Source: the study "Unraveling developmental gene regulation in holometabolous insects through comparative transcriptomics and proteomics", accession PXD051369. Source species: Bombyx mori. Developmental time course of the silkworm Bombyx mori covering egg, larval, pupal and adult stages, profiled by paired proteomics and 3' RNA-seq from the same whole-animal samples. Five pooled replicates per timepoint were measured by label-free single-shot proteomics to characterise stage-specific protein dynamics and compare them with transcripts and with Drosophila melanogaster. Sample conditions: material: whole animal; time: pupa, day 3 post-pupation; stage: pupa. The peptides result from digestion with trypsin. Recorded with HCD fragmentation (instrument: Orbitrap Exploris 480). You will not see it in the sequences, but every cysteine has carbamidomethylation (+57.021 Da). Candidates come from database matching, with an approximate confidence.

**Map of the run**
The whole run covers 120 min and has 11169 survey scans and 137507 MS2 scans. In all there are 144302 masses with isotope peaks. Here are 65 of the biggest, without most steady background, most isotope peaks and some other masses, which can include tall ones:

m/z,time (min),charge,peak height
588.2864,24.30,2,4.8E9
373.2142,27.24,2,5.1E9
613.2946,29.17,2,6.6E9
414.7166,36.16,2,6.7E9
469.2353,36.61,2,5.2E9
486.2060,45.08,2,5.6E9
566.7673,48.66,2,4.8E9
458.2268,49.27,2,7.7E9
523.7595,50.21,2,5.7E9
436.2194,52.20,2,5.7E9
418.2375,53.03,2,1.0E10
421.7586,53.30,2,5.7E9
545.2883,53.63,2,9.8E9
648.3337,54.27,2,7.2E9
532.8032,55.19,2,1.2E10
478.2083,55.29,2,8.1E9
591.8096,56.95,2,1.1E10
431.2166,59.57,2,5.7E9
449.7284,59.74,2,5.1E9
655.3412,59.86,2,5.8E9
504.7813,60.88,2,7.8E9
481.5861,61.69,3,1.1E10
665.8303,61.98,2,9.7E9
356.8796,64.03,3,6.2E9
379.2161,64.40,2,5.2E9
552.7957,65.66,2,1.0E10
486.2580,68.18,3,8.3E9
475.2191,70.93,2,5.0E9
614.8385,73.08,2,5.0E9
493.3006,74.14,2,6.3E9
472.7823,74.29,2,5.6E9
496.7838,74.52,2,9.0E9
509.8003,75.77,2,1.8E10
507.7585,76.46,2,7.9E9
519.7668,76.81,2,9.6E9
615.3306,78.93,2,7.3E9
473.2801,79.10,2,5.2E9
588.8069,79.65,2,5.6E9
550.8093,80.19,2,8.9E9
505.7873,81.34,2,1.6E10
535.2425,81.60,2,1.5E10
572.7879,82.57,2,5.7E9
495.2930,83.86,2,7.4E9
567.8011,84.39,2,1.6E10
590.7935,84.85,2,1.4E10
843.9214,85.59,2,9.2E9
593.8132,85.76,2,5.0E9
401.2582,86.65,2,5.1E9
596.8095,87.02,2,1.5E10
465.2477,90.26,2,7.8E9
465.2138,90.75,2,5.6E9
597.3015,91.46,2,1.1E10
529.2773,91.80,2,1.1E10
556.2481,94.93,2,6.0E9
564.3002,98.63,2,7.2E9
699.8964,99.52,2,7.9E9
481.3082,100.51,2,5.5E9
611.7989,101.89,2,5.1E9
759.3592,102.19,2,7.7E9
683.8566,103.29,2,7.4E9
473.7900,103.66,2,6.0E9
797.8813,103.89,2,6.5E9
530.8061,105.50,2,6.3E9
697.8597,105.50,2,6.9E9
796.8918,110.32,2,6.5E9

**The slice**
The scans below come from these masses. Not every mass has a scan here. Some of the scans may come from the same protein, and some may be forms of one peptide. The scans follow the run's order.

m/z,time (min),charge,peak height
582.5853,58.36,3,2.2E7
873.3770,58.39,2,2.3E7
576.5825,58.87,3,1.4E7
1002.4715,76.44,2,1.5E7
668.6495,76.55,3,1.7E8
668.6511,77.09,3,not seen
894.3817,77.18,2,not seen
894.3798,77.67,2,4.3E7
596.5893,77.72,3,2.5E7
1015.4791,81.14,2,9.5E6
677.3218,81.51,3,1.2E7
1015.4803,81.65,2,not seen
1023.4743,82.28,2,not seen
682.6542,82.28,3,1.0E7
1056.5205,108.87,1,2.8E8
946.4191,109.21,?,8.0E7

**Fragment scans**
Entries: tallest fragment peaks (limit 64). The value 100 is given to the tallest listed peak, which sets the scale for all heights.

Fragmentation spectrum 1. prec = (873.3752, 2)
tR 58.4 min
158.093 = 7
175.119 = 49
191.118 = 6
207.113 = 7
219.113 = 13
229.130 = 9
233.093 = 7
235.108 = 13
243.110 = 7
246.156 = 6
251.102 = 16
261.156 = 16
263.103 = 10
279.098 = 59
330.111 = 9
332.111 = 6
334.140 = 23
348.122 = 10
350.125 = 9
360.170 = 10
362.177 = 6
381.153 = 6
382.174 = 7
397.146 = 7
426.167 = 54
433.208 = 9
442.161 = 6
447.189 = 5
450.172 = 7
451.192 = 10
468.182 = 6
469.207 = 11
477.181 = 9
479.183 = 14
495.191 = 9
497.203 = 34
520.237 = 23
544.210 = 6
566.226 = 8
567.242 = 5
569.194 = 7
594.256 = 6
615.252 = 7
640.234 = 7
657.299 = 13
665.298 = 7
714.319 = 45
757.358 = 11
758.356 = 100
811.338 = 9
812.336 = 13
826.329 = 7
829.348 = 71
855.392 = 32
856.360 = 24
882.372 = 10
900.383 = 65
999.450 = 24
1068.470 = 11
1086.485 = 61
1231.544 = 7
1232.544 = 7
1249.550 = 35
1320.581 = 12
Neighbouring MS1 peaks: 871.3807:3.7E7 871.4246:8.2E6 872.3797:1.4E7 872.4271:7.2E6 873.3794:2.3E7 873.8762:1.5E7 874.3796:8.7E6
Putative IDs:
1. YDFAYSVADGHSGDNK - near certain
Fragment assignments: {"internal FA-CO": 191.12, "internal AY-CO": 207.11, "internal FA": 219.11, "internal AY": 235.11, "a2": 251.10, "y2": 261.16, "internal DF": 263.10, "b2": 279.10, "internal DFA": 334.14, "internal ADGH": 381.15, "internal FAY": 382.17, "internal DGHS": 397.15, "b3": 426.17, "y4": 433.21, "a4": 469.21, "b4": 497.20, "y5": 520.24, "y6": 657.30, "y7": 714.32, "y8-H2O": 811.34, "y8": 829.35, "y9-H2O": 882.37, "y9": 900.38, "y10": 999.45, "y11-H2O": 1068.47, "y11": 1086.49, "y12-H2O": 1231.54, "y12-H2O M+1": 1232.54, "y12": 1249.55, "y13": 1320.58}

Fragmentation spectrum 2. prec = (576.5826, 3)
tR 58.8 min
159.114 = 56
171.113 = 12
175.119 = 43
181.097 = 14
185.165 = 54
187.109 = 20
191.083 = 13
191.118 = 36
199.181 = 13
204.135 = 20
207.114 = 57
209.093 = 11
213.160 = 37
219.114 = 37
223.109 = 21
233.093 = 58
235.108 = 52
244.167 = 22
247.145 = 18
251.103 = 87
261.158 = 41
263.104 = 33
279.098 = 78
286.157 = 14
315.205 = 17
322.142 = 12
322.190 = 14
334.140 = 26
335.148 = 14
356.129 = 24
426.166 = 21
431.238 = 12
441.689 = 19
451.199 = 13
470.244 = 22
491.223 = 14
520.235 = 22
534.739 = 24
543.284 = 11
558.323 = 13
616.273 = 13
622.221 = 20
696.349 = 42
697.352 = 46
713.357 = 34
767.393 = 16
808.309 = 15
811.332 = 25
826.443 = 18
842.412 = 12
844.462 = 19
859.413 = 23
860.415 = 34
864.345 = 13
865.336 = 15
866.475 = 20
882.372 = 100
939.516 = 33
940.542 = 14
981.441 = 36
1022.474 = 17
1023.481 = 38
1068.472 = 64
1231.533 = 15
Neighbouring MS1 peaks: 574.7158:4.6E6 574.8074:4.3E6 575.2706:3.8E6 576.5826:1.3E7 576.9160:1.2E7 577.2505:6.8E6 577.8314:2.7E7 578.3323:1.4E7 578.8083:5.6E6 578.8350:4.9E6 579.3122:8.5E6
Against scan 1, this peptide measures about 18.01 Da lighter. Shared peaks include scan 1's b2, b3, y2 and y5. Shifted by that mass: that scan's y8 to 811.33, y9 to 882.37, y10 to 981.44, y11 to 1068.47, y12 to 1231.53.
Putative IDs:
1. YDFAYSVAD[Dehydrated]GHSGDNK - likely
Fragment assignments: {"a2": 251.10, "y2": 261.16, "b2": 279.10, "internal AYS": 322.14, "internal DFA": 334.14, "b3": 426.17, "y9++": 441.69, "y10++": 491.22, "y5": 520.24, "y11++": 534.74, "y12++": 616.27, "y8": 811.33, "y9-NH3": 865.34, "y9": 882.37, "y10": 981.44, "y11": 1068.47, "y12": 1231.53}

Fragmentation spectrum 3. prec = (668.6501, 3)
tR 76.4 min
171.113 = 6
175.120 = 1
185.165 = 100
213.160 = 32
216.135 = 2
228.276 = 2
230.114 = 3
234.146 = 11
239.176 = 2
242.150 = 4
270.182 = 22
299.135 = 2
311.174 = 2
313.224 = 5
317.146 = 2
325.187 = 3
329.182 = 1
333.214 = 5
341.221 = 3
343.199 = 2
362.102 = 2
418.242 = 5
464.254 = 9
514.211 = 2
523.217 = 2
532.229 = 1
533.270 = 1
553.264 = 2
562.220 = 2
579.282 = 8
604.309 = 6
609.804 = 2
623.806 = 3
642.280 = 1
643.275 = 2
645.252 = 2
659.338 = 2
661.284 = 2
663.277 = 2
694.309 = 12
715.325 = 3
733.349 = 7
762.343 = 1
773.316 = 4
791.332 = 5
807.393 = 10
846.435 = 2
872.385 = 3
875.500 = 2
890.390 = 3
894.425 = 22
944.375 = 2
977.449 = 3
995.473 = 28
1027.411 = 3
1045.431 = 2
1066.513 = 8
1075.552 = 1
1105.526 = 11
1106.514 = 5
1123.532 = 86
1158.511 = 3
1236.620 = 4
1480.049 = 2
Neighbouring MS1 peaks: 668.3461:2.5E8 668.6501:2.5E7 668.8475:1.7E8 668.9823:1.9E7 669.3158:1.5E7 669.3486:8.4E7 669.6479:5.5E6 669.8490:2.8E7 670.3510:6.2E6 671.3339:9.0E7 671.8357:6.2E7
Putative IDs:
1. DGDAVHGEYTLLEADGSVR - very likely
Fragment assignments: {"y1": 175.12, "y4": 418.24, "b10-H2O++": 514.21, "b10++": 523.22, "y5": 533.27, "y6": 604.31, "y7": 733.35, "y8": 846.44, "b9": 944.38, "b10-H2O": 1027.41, "b10": 1045.43, "b11": 1158.51}

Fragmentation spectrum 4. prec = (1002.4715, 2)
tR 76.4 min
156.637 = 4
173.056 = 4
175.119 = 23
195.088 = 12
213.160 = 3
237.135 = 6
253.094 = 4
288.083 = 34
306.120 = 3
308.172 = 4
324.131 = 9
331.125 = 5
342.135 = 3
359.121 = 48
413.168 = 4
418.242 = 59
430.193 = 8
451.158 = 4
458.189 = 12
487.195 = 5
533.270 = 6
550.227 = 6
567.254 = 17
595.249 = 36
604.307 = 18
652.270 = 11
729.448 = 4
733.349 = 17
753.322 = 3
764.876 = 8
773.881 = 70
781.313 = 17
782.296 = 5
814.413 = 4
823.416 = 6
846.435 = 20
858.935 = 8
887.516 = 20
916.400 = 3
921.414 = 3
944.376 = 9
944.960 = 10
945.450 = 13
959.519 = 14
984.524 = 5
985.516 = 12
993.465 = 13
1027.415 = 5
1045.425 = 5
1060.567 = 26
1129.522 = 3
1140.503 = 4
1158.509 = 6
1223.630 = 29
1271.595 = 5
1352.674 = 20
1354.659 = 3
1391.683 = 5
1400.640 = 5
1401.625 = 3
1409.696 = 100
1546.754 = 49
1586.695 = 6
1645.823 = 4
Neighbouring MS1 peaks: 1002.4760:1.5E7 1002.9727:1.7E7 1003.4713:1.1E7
Same neutral mass as scan 3, at another charge and at about the same time. Shared peaks include that scan's b10, b11, y1, y4, y5, y6, y7 and y8.
Putative IDs:
1. DGDAVHGEYTLLEADGSVR - near certain
Fragment assignments: {"b2": 173.06, "y1": 175.12, "internal HG": 195.09, "internal VH": 237.14, "b3": 288.08, "internal HGE-H2O": 306.12, "internal AVH": 308.17, "internal HGE": 324.13, "a4": 331.13, "b4": 359.12, "y4": 418.24, "a5": 430.19, "b5": 458.19, "internal HGEY": 487.20, "y5": 533.27, "a6": 567.25, "b6": 595.25, "y6": 604.31, "b7": 652.27, "y7": 733.35, "a8": 753.32, "y14-H2O++": 764.88, "y14++": 773.88, "b8": 781.31, "y15-H2O++": 814.41, "y15++": 823.42, "y8": 846.44, "y16++": 858.94, "b9": 944.38, "y18++": 944.96, "y9": 959.52, "parent-H2O++": 993.47, "b10-H2O": 1027.42, "b10": 1045.43, "y10": 1060.57, "b11-H2O": 1140.50, "b11": 1158.51, "y11": 1223.63, "b12": 1271.60, "y12": 1352.67, "y13-H2O": 1391.68, "b13": 1400.64, "y13": 1409.70, "y14": 1546.75, "b15": 1586.70, "y15": 1645.82}

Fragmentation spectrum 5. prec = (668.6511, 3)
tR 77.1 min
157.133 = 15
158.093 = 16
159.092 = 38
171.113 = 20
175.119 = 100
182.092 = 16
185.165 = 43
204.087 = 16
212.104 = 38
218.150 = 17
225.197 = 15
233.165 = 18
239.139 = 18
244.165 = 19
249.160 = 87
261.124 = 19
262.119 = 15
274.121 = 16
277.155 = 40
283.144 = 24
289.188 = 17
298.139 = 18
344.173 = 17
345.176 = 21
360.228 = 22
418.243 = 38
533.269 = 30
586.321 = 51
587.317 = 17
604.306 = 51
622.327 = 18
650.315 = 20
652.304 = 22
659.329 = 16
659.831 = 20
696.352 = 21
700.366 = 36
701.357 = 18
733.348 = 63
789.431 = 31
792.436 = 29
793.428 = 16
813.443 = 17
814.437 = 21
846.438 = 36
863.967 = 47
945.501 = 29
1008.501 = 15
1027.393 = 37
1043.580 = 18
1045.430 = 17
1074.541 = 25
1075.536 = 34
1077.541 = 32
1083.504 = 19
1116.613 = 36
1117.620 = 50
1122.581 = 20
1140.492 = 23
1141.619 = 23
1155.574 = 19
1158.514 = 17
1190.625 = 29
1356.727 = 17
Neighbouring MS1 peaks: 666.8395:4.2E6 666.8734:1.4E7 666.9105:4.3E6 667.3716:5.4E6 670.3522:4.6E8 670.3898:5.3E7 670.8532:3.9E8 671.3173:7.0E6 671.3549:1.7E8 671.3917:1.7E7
Same precursor as scan 3. Shared peaks include that scan's b10, b11, y1, y4, y5, y6, y7 and y8.
Putative IDs:
1. DGDAVHGEYTLLEADGSVR - very likely
Fragment assignments: {"y1-NH3": 158.09, "y1": 175.12, "y4": 418.24, "y5": 533.27, "y6": 604.31, "y13-H2O++": 696.35, "y7": 733.35, "y8": 846.44, "b10": 1045.43, "b11-H2O": 1140.49, "b11": 1158.51}

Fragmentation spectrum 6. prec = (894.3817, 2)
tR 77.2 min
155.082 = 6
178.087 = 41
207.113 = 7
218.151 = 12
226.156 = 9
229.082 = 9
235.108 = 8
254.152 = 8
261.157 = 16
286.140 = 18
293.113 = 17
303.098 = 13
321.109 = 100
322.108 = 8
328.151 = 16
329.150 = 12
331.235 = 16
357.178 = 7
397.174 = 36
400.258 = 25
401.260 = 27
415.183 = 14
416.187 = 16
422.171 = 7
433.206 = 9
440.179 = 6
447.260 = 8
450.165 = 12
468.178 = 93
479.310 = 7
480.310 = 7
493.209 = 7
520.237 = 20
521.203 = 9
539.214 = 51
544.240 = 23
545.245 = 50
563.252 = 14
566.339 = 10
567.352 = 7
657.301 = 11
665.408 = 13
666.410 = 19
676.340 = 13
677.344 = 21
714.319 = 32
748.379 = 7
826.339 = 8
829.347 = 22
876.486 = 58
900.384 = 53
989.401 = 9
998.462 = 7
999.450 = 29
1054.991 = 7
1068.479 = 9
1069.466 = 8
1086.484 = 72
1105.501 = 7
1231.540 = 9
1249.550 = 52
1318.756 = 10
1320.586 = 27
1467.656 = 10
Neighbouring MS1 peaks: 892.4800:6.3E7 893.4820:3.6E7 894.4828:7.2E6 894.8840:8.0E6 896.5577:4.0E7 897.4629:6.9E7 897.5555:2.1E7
Against scan 1, the neutral mass is about 42.01 Da heavier. Shared peaks include scan 1's y6, y7, y8, y9, y10, y11, y12 and y13. Shifted by that mass: that scan's b2 to 321.11, b3 to 468.18, b4 to 539.21.
Putative IDs:
1. [Acetyl]-YDFAYSVADGHSGDNK - very likely
Fragment assignments: {"a1": 178.09, "internal AY-CO": 207.11, "internal AY": 235.11, "y2": 261.16, "internal VAD": 286.14, "a2": 293.11, "b2-H2O": 303.10, "b2": 321.11, "y4": 433.21, "a3": 440.18, "b3-H2O": 450.17, "b3": 468.18, "y5": 520.24, "b4-H2O": 521.20, "b4": 539.21, "y6": 657.30, "y7": 714.32, "y8": 829.35, "y9": 900.38, "y10": 999.45, "y11-H2O": 1068.48, "y11-NH3": 1069.47, "y11": 1086.48, "y12-H2O": 1231.54, "y12": 1249.55, "y13": 1320.59, "y14": 1467.66}

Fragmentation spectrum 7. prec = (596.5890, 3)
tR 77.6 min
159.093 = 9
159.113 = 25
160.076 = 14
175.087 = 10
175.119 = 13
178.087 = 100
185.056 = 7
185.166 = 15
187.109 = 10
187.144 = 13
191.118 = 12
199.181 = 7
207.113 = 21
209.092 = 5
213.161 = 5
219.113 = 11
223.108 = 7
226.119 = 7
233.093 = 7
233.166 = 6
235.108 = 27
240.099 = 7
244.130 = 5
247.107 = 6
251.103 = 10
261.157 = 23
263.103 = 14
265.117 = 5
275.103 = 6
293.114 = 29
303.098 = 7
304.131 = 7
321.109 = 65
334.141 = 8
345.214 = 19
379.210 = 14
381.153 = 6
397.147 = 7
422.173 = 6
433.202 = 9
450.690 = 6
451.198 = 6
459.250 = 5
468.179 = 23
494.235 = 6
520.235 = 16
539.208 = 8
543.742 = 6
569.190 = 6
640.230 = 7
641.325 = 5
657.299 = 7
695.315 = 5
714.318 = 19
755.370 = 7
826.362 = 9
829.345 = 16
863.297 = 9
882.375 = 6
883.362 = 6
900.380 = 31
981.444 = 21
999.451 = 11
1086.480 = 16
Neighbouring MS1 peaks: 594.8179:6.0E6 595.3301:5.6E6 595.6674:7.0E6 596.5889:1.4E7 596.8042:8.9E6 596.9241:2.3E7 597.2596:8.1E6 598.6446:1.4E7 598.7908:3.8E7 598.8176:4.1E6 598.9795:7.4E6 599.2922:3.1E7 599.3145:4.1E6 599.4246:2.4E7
The same neutral mass as scan 6, in a different charge state and at about the same time. Shared peaks include that scan's y4, y5, y6, y7, y8, y9, y10 and y11.
Putative IDs:
1. [Acetyl]-YDFAYSVADGHSGDNK - very likely
Fragment assignments: {"internal SV-CO": 159.11, "a1": 178.09, "internal SV": 187.11, "internal FA-CO": 191.12, "internal AY-CO": 207.11, "internal FA": 219.11, "internal YS-CO": 223.11, "internal YS-H2O": 233.09, "internal AY": 235.11, "y2-NH3": 244.13, "internal YS": 251.10, "y2": 261.16, "internal DF": 263.10, "a2": 293.11, "b2-H2O": 303.10, "b2": 321.11, "internal DFA": 334.14, "internal ADGH": 381.15, "internal DGHS": 397.15, "y4": 433.20, "y9++": 450.69, "b3": 468.18, "y5": 520.24, "b4": 539.21, "y11++": 543.74, "y6": 657.30, "y7": 714.32, "y8": 829.35, "y9-H2O": 882.38, "y9-NH3": 883.36, "y9": 900.38, "y10-H2O": 981.44, "y10": 999.45, "y11": 1086.48}

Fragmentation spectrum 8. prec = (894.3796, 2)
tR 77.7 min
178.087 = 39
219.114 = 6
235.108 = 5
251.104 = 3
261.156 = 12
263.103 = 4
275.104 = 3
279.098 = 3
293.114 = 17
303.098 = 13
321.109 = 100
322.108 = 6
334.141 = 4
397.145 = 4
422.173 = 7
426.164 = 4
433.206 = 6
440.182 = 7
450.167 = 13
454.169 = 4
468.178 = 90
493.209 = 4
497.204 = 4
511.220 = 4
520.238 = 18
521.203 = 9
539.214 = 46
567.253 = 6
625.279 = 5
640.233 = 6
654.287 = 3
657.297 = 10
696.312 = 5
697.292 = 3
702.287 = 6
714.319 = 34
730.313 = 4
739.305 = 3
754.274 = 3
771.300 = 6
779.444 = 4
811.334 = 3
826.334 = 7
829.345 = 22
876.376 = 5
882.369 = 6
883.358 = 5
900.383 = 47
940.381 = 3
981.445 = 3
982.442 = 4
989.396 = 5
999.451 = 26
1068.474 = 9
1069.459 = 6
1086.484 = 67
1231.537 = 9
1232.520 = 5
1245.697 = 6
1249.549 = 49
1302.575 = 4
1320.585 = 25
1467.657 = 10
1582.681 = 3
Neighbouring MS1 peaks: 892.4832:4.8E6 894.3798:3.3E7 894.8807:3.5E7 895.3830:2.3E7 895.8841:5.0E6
Same neutral mass as scan 7, in a different charge state and at about the same time. Recurring here: scan 7's y4, y5, y6, y7, y8, y9, y10 and y11.
Putative IDs:
1. [Acetyl]-YDFAYSVADGHSGDNK - very likely
Fragment assignments: {"a1": 178.09, "internal FA": 219.11, "internal AY": 235.11, "internal YS": 251.10, "y2": 261.16, "internal DF": 263.10, "a2": 293.11, "b2-H2O": 303.10, "b2": 321.11, "internal DFA": 334.14, "internal DGHS": 397.15, "y4": 433.21, "a3": 440.18, "b3-H2O": 450.17, "b3": 468.18, "internal DFAY": 497.20, "a4": 511.22, "y5": 520.24, "b4-H2O": 521.20, "b4": 539.21, "y12++": 625.28, "y6": 657.30, "y7-H2O": 696.31, "y7-NH3": 697.29, "y7": 714.32, "b6-H2O": 771.30, "y8-H2O": 811.33, "y8": 829.35, "y9-H2O": 882.37, "y9-NH3": 883.36, "y9": 900.38, "y10-H2O": 981.45, "y10-H2O M+1": 982.44, "y10": 999.45, "y11-H2O": 1068.47, "y11-NH3": 1069.46, "y11": 1086.48, "y12-H2O": 1231.54, "y12-NH3": 1232.52, "y12": 1249.55, "y13-H2O": 1302.58, "y13": 1320.59, "y14": 1467.66, "y15": 1582.68}

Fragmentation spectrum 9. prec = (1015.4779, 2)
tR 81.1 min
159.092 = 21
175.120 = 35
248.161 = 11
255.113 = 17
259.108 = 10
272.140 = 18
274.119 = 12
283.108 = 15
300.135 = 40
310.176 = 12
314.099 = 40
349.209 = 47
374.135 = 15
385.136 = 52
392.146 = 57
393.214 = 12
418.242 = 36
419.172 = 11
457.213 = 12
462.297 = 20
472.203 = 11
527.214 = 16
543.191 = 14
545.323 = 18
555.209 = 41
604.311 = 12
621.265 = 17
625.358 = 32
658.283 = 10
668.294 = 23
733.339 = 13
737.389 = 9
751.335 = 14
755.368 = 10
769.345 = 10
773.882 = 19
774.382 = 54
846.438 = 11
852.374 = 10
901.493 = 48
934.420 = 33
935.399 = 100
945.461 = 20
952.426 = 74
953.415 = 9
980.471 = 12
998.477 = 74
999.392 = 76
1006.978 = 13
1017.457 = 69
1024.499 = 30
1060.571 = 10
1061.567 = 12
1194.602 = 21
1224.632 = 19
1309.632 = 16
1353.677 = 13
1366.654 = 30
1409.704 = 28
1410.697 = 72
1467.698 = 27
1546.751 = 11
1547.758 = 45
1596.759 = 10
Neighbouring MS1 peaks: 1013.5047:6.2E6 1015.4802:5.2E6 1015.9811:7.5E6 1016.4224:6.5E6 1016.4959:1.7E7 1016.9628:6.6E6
Relative to scan 5, this peptide measures about 26.01 Da heavier. Recurring here: that scan's y1, y4, y6 and y8.
Putative IDs:
1. [Delta:H(2)C(2)]-DGDAVHGEYTLLEADGSVR - likely
Fragment assignments: {"y1": 175.12, "b3": 314.10, "b4": 385.14, "y4": 418.24, "b10-H2O++": 527.21, "y6": 604.31, "b6": 621.27, "y14++": 773.88, "y8": 846.44, "parent-NH3++": 1006.98, "y10": 1060.57, "y10 M+1": 1061.57, "y13": 1409.70, "y14": 1546.75}

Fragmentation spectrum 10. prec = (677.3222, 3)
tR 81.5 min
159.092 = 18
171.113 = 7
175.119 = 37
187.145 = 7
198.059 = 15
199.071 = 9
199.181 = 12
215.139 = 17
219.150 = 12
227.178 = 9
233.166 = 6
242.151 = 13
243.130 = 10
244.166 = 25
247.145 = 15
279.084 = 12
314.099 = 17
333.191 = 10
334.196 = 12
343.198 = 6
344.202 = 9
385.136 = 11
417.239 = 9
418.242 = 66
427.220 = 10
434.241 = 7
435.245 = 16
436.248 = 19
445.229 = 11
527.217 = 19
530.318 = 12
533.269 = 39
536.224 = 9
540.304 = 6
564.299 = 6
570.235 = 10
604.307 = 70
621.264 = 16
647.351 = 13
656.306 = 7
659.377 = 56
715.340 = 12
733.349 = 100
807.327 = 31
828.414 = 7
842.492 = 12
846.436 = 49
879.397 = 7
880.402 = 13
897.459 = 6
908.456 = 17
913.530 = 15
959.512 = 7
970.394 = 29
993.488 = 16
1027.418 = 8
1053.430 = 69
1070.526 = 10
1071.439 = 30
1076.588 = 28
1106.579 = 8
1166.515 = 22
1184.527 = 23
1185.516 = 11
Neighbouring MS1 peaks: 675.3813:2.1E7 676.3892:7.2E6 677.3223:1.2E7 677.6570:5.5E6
Compared with scan 5, this peptide measures about 26.01 Da heavier. Recurring here: that scan's y1, y4, y5, y6, y7 and y8. Shifted by that mass: that scan's b10 to 1071.44, b11 to 1184.53.
Putative IDs:
1. [Delta:H(2)C(2)]-DGDAVHGEYTLLEADGSVR - toss-up
Fragment assignments: {"internal AV": 171.11, "y1": 175.12, "internal TL-CO": 187.15, "b2": 199.07, "internal LL-CO": 199.18, "internal TL": 215.14, "internal LL": 227.18, "b3": 314.10, "b4": 385.14, "y4": 418.24, "b10-H2O++": 527.22, "y5": 533.27, "b10++": 536.22, "y6": 604.31, "b6": 621.26, "y7-H2O": 715.34, "y7": 733.35, "b8": 807.33, "y8": 846.44, "y9": 959.51, "b9": 970.39, "b10-H2O": 1053.43, "b10": 1071.44, "b11-H2O": 1166.52, "b11": 1184.53}

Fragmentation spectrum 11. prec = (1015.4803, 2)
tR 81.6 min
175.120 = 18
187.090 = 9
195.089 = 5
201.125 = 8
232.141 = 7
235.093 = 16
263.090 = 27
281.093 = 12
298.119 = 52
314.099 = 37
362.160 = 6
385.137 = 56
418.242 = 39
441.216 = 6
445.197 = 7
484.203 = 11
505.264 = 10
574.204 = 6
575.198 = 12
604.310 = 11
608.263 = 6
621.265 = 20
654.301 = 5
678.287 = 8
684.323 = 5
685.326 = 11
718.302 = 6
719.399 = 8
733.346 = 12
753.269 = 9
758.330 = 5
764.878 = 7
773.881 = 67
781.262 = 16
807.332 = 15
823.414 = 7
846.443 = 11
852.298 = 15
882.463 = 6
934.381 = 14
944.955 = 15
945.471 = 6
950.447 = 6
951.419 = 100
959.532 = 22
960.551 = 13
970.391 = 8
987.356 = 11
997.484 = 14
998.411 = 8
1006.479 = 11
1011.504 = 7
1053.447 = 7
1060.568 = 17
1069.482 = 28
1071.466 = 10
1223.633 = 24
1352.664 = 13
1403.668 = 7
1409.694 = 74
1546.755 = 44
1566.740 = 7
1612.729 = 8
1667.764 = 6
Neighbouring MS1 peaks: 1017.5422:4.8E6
Relative to scan 5, this peptide measures about 26.01 Da heavier. Shared peaks include scan 5's y1, y4, y6, y7 and y8.
Putative IDs:
1. [Delta:H(2)C(2)]-DGDAVHGEYTLLEADGSVR - very likely
Fragment assignments: {"y1": 175.12, "internal HG": 195.09, "b3": 314.10, "b4": 385.14, "y4": 418.24, "b5": 484.20, "y6": 604.31, "b6": 621.27, "b7": 678.29, "y7": 733.35, "y14-H2O++": 764.88, "y14++": 773.88, "b8": 807.33, "y15++": 823.41, "y8": 846.44, "y18++": 944.96, "b9": 970.39, "parent-H2O++": 1006.48, "y10": 1060.57, "y11": 1223.63, "y12": 1352.66, "y13": 1409.69, "y14": 1546.76, "b15": 1612.73}

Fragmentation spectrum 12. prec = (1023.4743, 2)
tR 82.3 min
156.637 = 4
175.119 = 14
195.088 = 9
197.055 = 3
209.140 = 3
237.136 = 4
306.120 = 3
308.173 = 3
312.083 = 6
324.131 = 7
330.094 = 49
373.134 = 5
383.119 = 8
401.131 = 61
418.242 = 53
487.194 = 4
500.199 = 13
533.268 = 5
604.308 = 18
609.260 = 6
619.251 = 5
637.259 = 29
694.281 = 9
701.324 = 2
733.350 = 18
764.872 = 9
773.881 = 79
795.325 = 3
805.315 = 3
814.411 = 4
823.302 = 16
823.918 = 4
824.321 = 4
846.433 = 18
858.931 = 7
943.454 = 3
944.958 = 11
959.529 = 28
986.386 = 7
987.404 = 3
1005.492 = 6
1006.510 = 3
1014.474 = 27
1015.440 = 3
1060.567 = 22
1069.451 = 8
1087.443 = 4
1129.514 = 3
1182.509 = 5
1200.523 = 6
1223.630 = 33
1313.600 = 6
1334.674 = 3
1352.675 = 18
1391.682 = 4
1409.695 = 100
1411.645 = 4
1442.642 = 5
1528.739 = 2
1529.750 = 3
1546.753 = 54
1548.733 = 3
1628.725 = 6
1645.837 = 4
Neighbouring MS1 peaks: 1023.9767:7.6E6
Relative to scan 5, this peptide measures about 42.00 Da heavier. Shared peaks include scan 5's y1, y4, y5, y6, y7 and y8. Moved by the same mass: scan 5's b10 to 1087.44, b11 to 1200.52.
Putative IDs:
1. [Acetyl]-DGDAVHGEYTLLEADGSVR - likely
Fragment assignments: {"y1": 175.12, "internal HG": 195.09, "b2-H2O": 197.06, "internal VH-CO": 209.14, "internal VH": 237.14, "internal HGE-H2O": 306.12, "internal AVH": 308.17, "b3-H2O": 312.08, "internal HGE": 324.13, "b3": 330.09, "a4": 373.13, "b4-H2O": 383.12, "b4": 401.13, "y4": 418.24, "internal HGEY": 487.19, "b5": 500.20, "y5": 533.27, "y6": 604.31, "a6": 609.26, "b6-H2O": 619.25, "b6": 637.26, "b7": 694.28, "y7": 733.35, "y14-H2O++": 764.87, "y14++": 773.88, "b8-H2O": 805.32, "y15-H2O++": 814.41, "y8": 846.43, "y16++": 858.93, "y18++": 944.96, "b9": 986.39, "parent-H2O++": 1014.47, "y10": 1060.57, "b10": 1087.44, "b11-H2O": 1182.51, "b11": 1200.52, "y11": 1223.63, "b12": 1313.60, "y12-H2O": 1334.67, "y12": 1352.68, "y13-H2O": 1391.68, "y13": 1409.70, "b13": 1442.64, "y14-H2O": 1528.74, "y14-H2O M+1": 1529.75, "y14": 1546.75, "b15": 1628.73}

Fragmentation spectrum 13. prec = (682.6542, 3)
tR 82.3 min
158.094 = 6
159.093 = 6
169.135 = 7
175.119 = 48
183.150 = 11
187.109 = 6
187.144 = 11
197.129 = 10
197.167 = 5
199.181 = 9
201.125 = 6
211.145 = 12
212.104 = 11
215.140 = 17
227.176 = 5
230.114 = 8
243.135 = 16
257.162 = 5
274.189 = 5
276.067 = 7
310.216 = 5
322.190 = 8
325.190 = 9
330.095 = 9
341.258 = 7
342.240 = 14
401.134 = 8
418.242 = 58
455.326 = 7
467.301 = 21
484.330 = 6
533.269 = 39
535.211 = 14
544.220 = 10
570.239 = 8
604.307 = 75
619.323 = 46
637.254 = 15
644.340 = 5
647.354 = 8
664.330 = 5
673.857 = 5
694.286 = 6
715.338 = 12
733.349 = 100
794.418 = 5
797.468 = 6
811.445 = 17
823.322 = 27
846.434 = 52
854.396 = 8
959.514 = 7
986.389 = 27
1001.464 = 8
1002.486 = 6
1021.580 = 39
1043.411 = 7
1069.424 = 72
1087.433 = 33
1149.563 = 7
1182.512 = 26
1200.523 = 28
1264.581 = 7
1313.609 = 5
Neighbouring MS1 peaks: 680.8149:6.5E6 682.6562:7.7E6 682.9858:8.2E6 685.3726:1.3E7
Compared with scan 5, this peptide measures about 42.01 Da heavier. The peaks in common include that scan's y1, y4, y5, y6, y7 and y8. Moved by the same mass: that scan's b10 to 1087.43, b11 to 1200.52.
Putative IDs:
1. [Acetyl]-DGDAVHGEYTLLEADGSVR - toss-up
Fragment assignments: {"y1-NH3": 158.09, "y1": 175.12, "internal SV": 187.11, "internal TL-CO": 187.14, "internal TL-H2O": 197.13, "internal LL-CO": 199.18, "internal TL": 215.14, "internal LL": 227.18, "internal LE": 243.14, "y2-NH3": 257.16, "y2": 274.19, "b3": 330.10, "b4": 401.13, "y4": 418.24, "y5": 533.27, "b10-H2O++": 535.21, "b10++": 544.22, "y6": 604.31, "b6": 637.25, "b7": 694.29, "y7-H2O": 715.34, "y7": 733.35, "b8": 823.32, "y8": 846.43, "y9": 959.51, "b9": 986.39, "b10-H2O": 1069.42, "b10": 1087.43, "b11-H2O": 1182.51, "b11": 1200.52, "b12": 1313.61}

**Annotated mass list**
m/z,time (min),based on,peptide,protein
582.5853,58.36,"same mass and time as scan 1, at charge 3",YDFAYSVADGHSGDNK,bmwcp1b
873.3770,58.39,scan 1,YDFAYSVADGHSGDNK,bmwcp1b
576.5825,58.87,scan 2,YDFAYSVAD[Dehydrated]GHSGDNK (uncertain),"bmwcp1b, if the peptide is right"
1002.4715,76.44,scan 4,DGDAVHGEYTLLEADGSVR,bmwcp1b
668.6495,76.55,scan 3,DGDAVHGEYTLLEADGSVR,bmwcp1b
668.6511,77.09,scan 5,DGDAVHGEYTLLEADGSVR,bmwcp1b
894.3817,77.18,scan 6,[Acetyl]-YDFAYSVADGHSGDNK,bmwcp1b
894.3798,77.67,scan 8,[Acetyl]-YDFAYSVADGHSGDNK,bmwcp1b
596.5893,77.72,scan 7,[Acetyl]-YDFAYSVADGHSGDNK,bmwcp1b
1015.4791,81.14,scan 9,[Delta:H(2)C(2)]-DGDAVHGEYTLLEADGSVR (uncertain),"bmwcp1b, if the peptide is right"
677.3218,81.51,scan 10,[Delta:H(2)C(2)]-DGDAVHGEYTLLEADGSVR (uncertain),"bmwcp1b, if the peptide is right"
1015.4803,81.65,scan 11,[Delta:H(2)C(2)]-DGDAVHGEYTLLEADGSVR,bmwcp1b
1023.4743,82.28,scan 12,[Acetyl]-DGDAVHGEYTLLEADGSVR (uncertain),"bmwcp1b, if the peptide is right"
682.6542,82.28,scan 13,[Acetyl]-DGDAVHGEYTLLEADGSVR (uncertain),"bmwcp1b, if the peptide is right"
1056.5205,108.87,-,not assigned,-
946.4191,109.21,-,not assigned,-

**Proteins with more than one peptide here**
- Scans 1, 3, 4, 5, 6, 7, 8 and 11: 2 peptides of Cuticle protein (bmwcp1b, Q9BPR8). These scans cover residues 144-159 and 166-184 of its 222 residues. Scans 2, 9, 10, 12 and 13 may belong here too.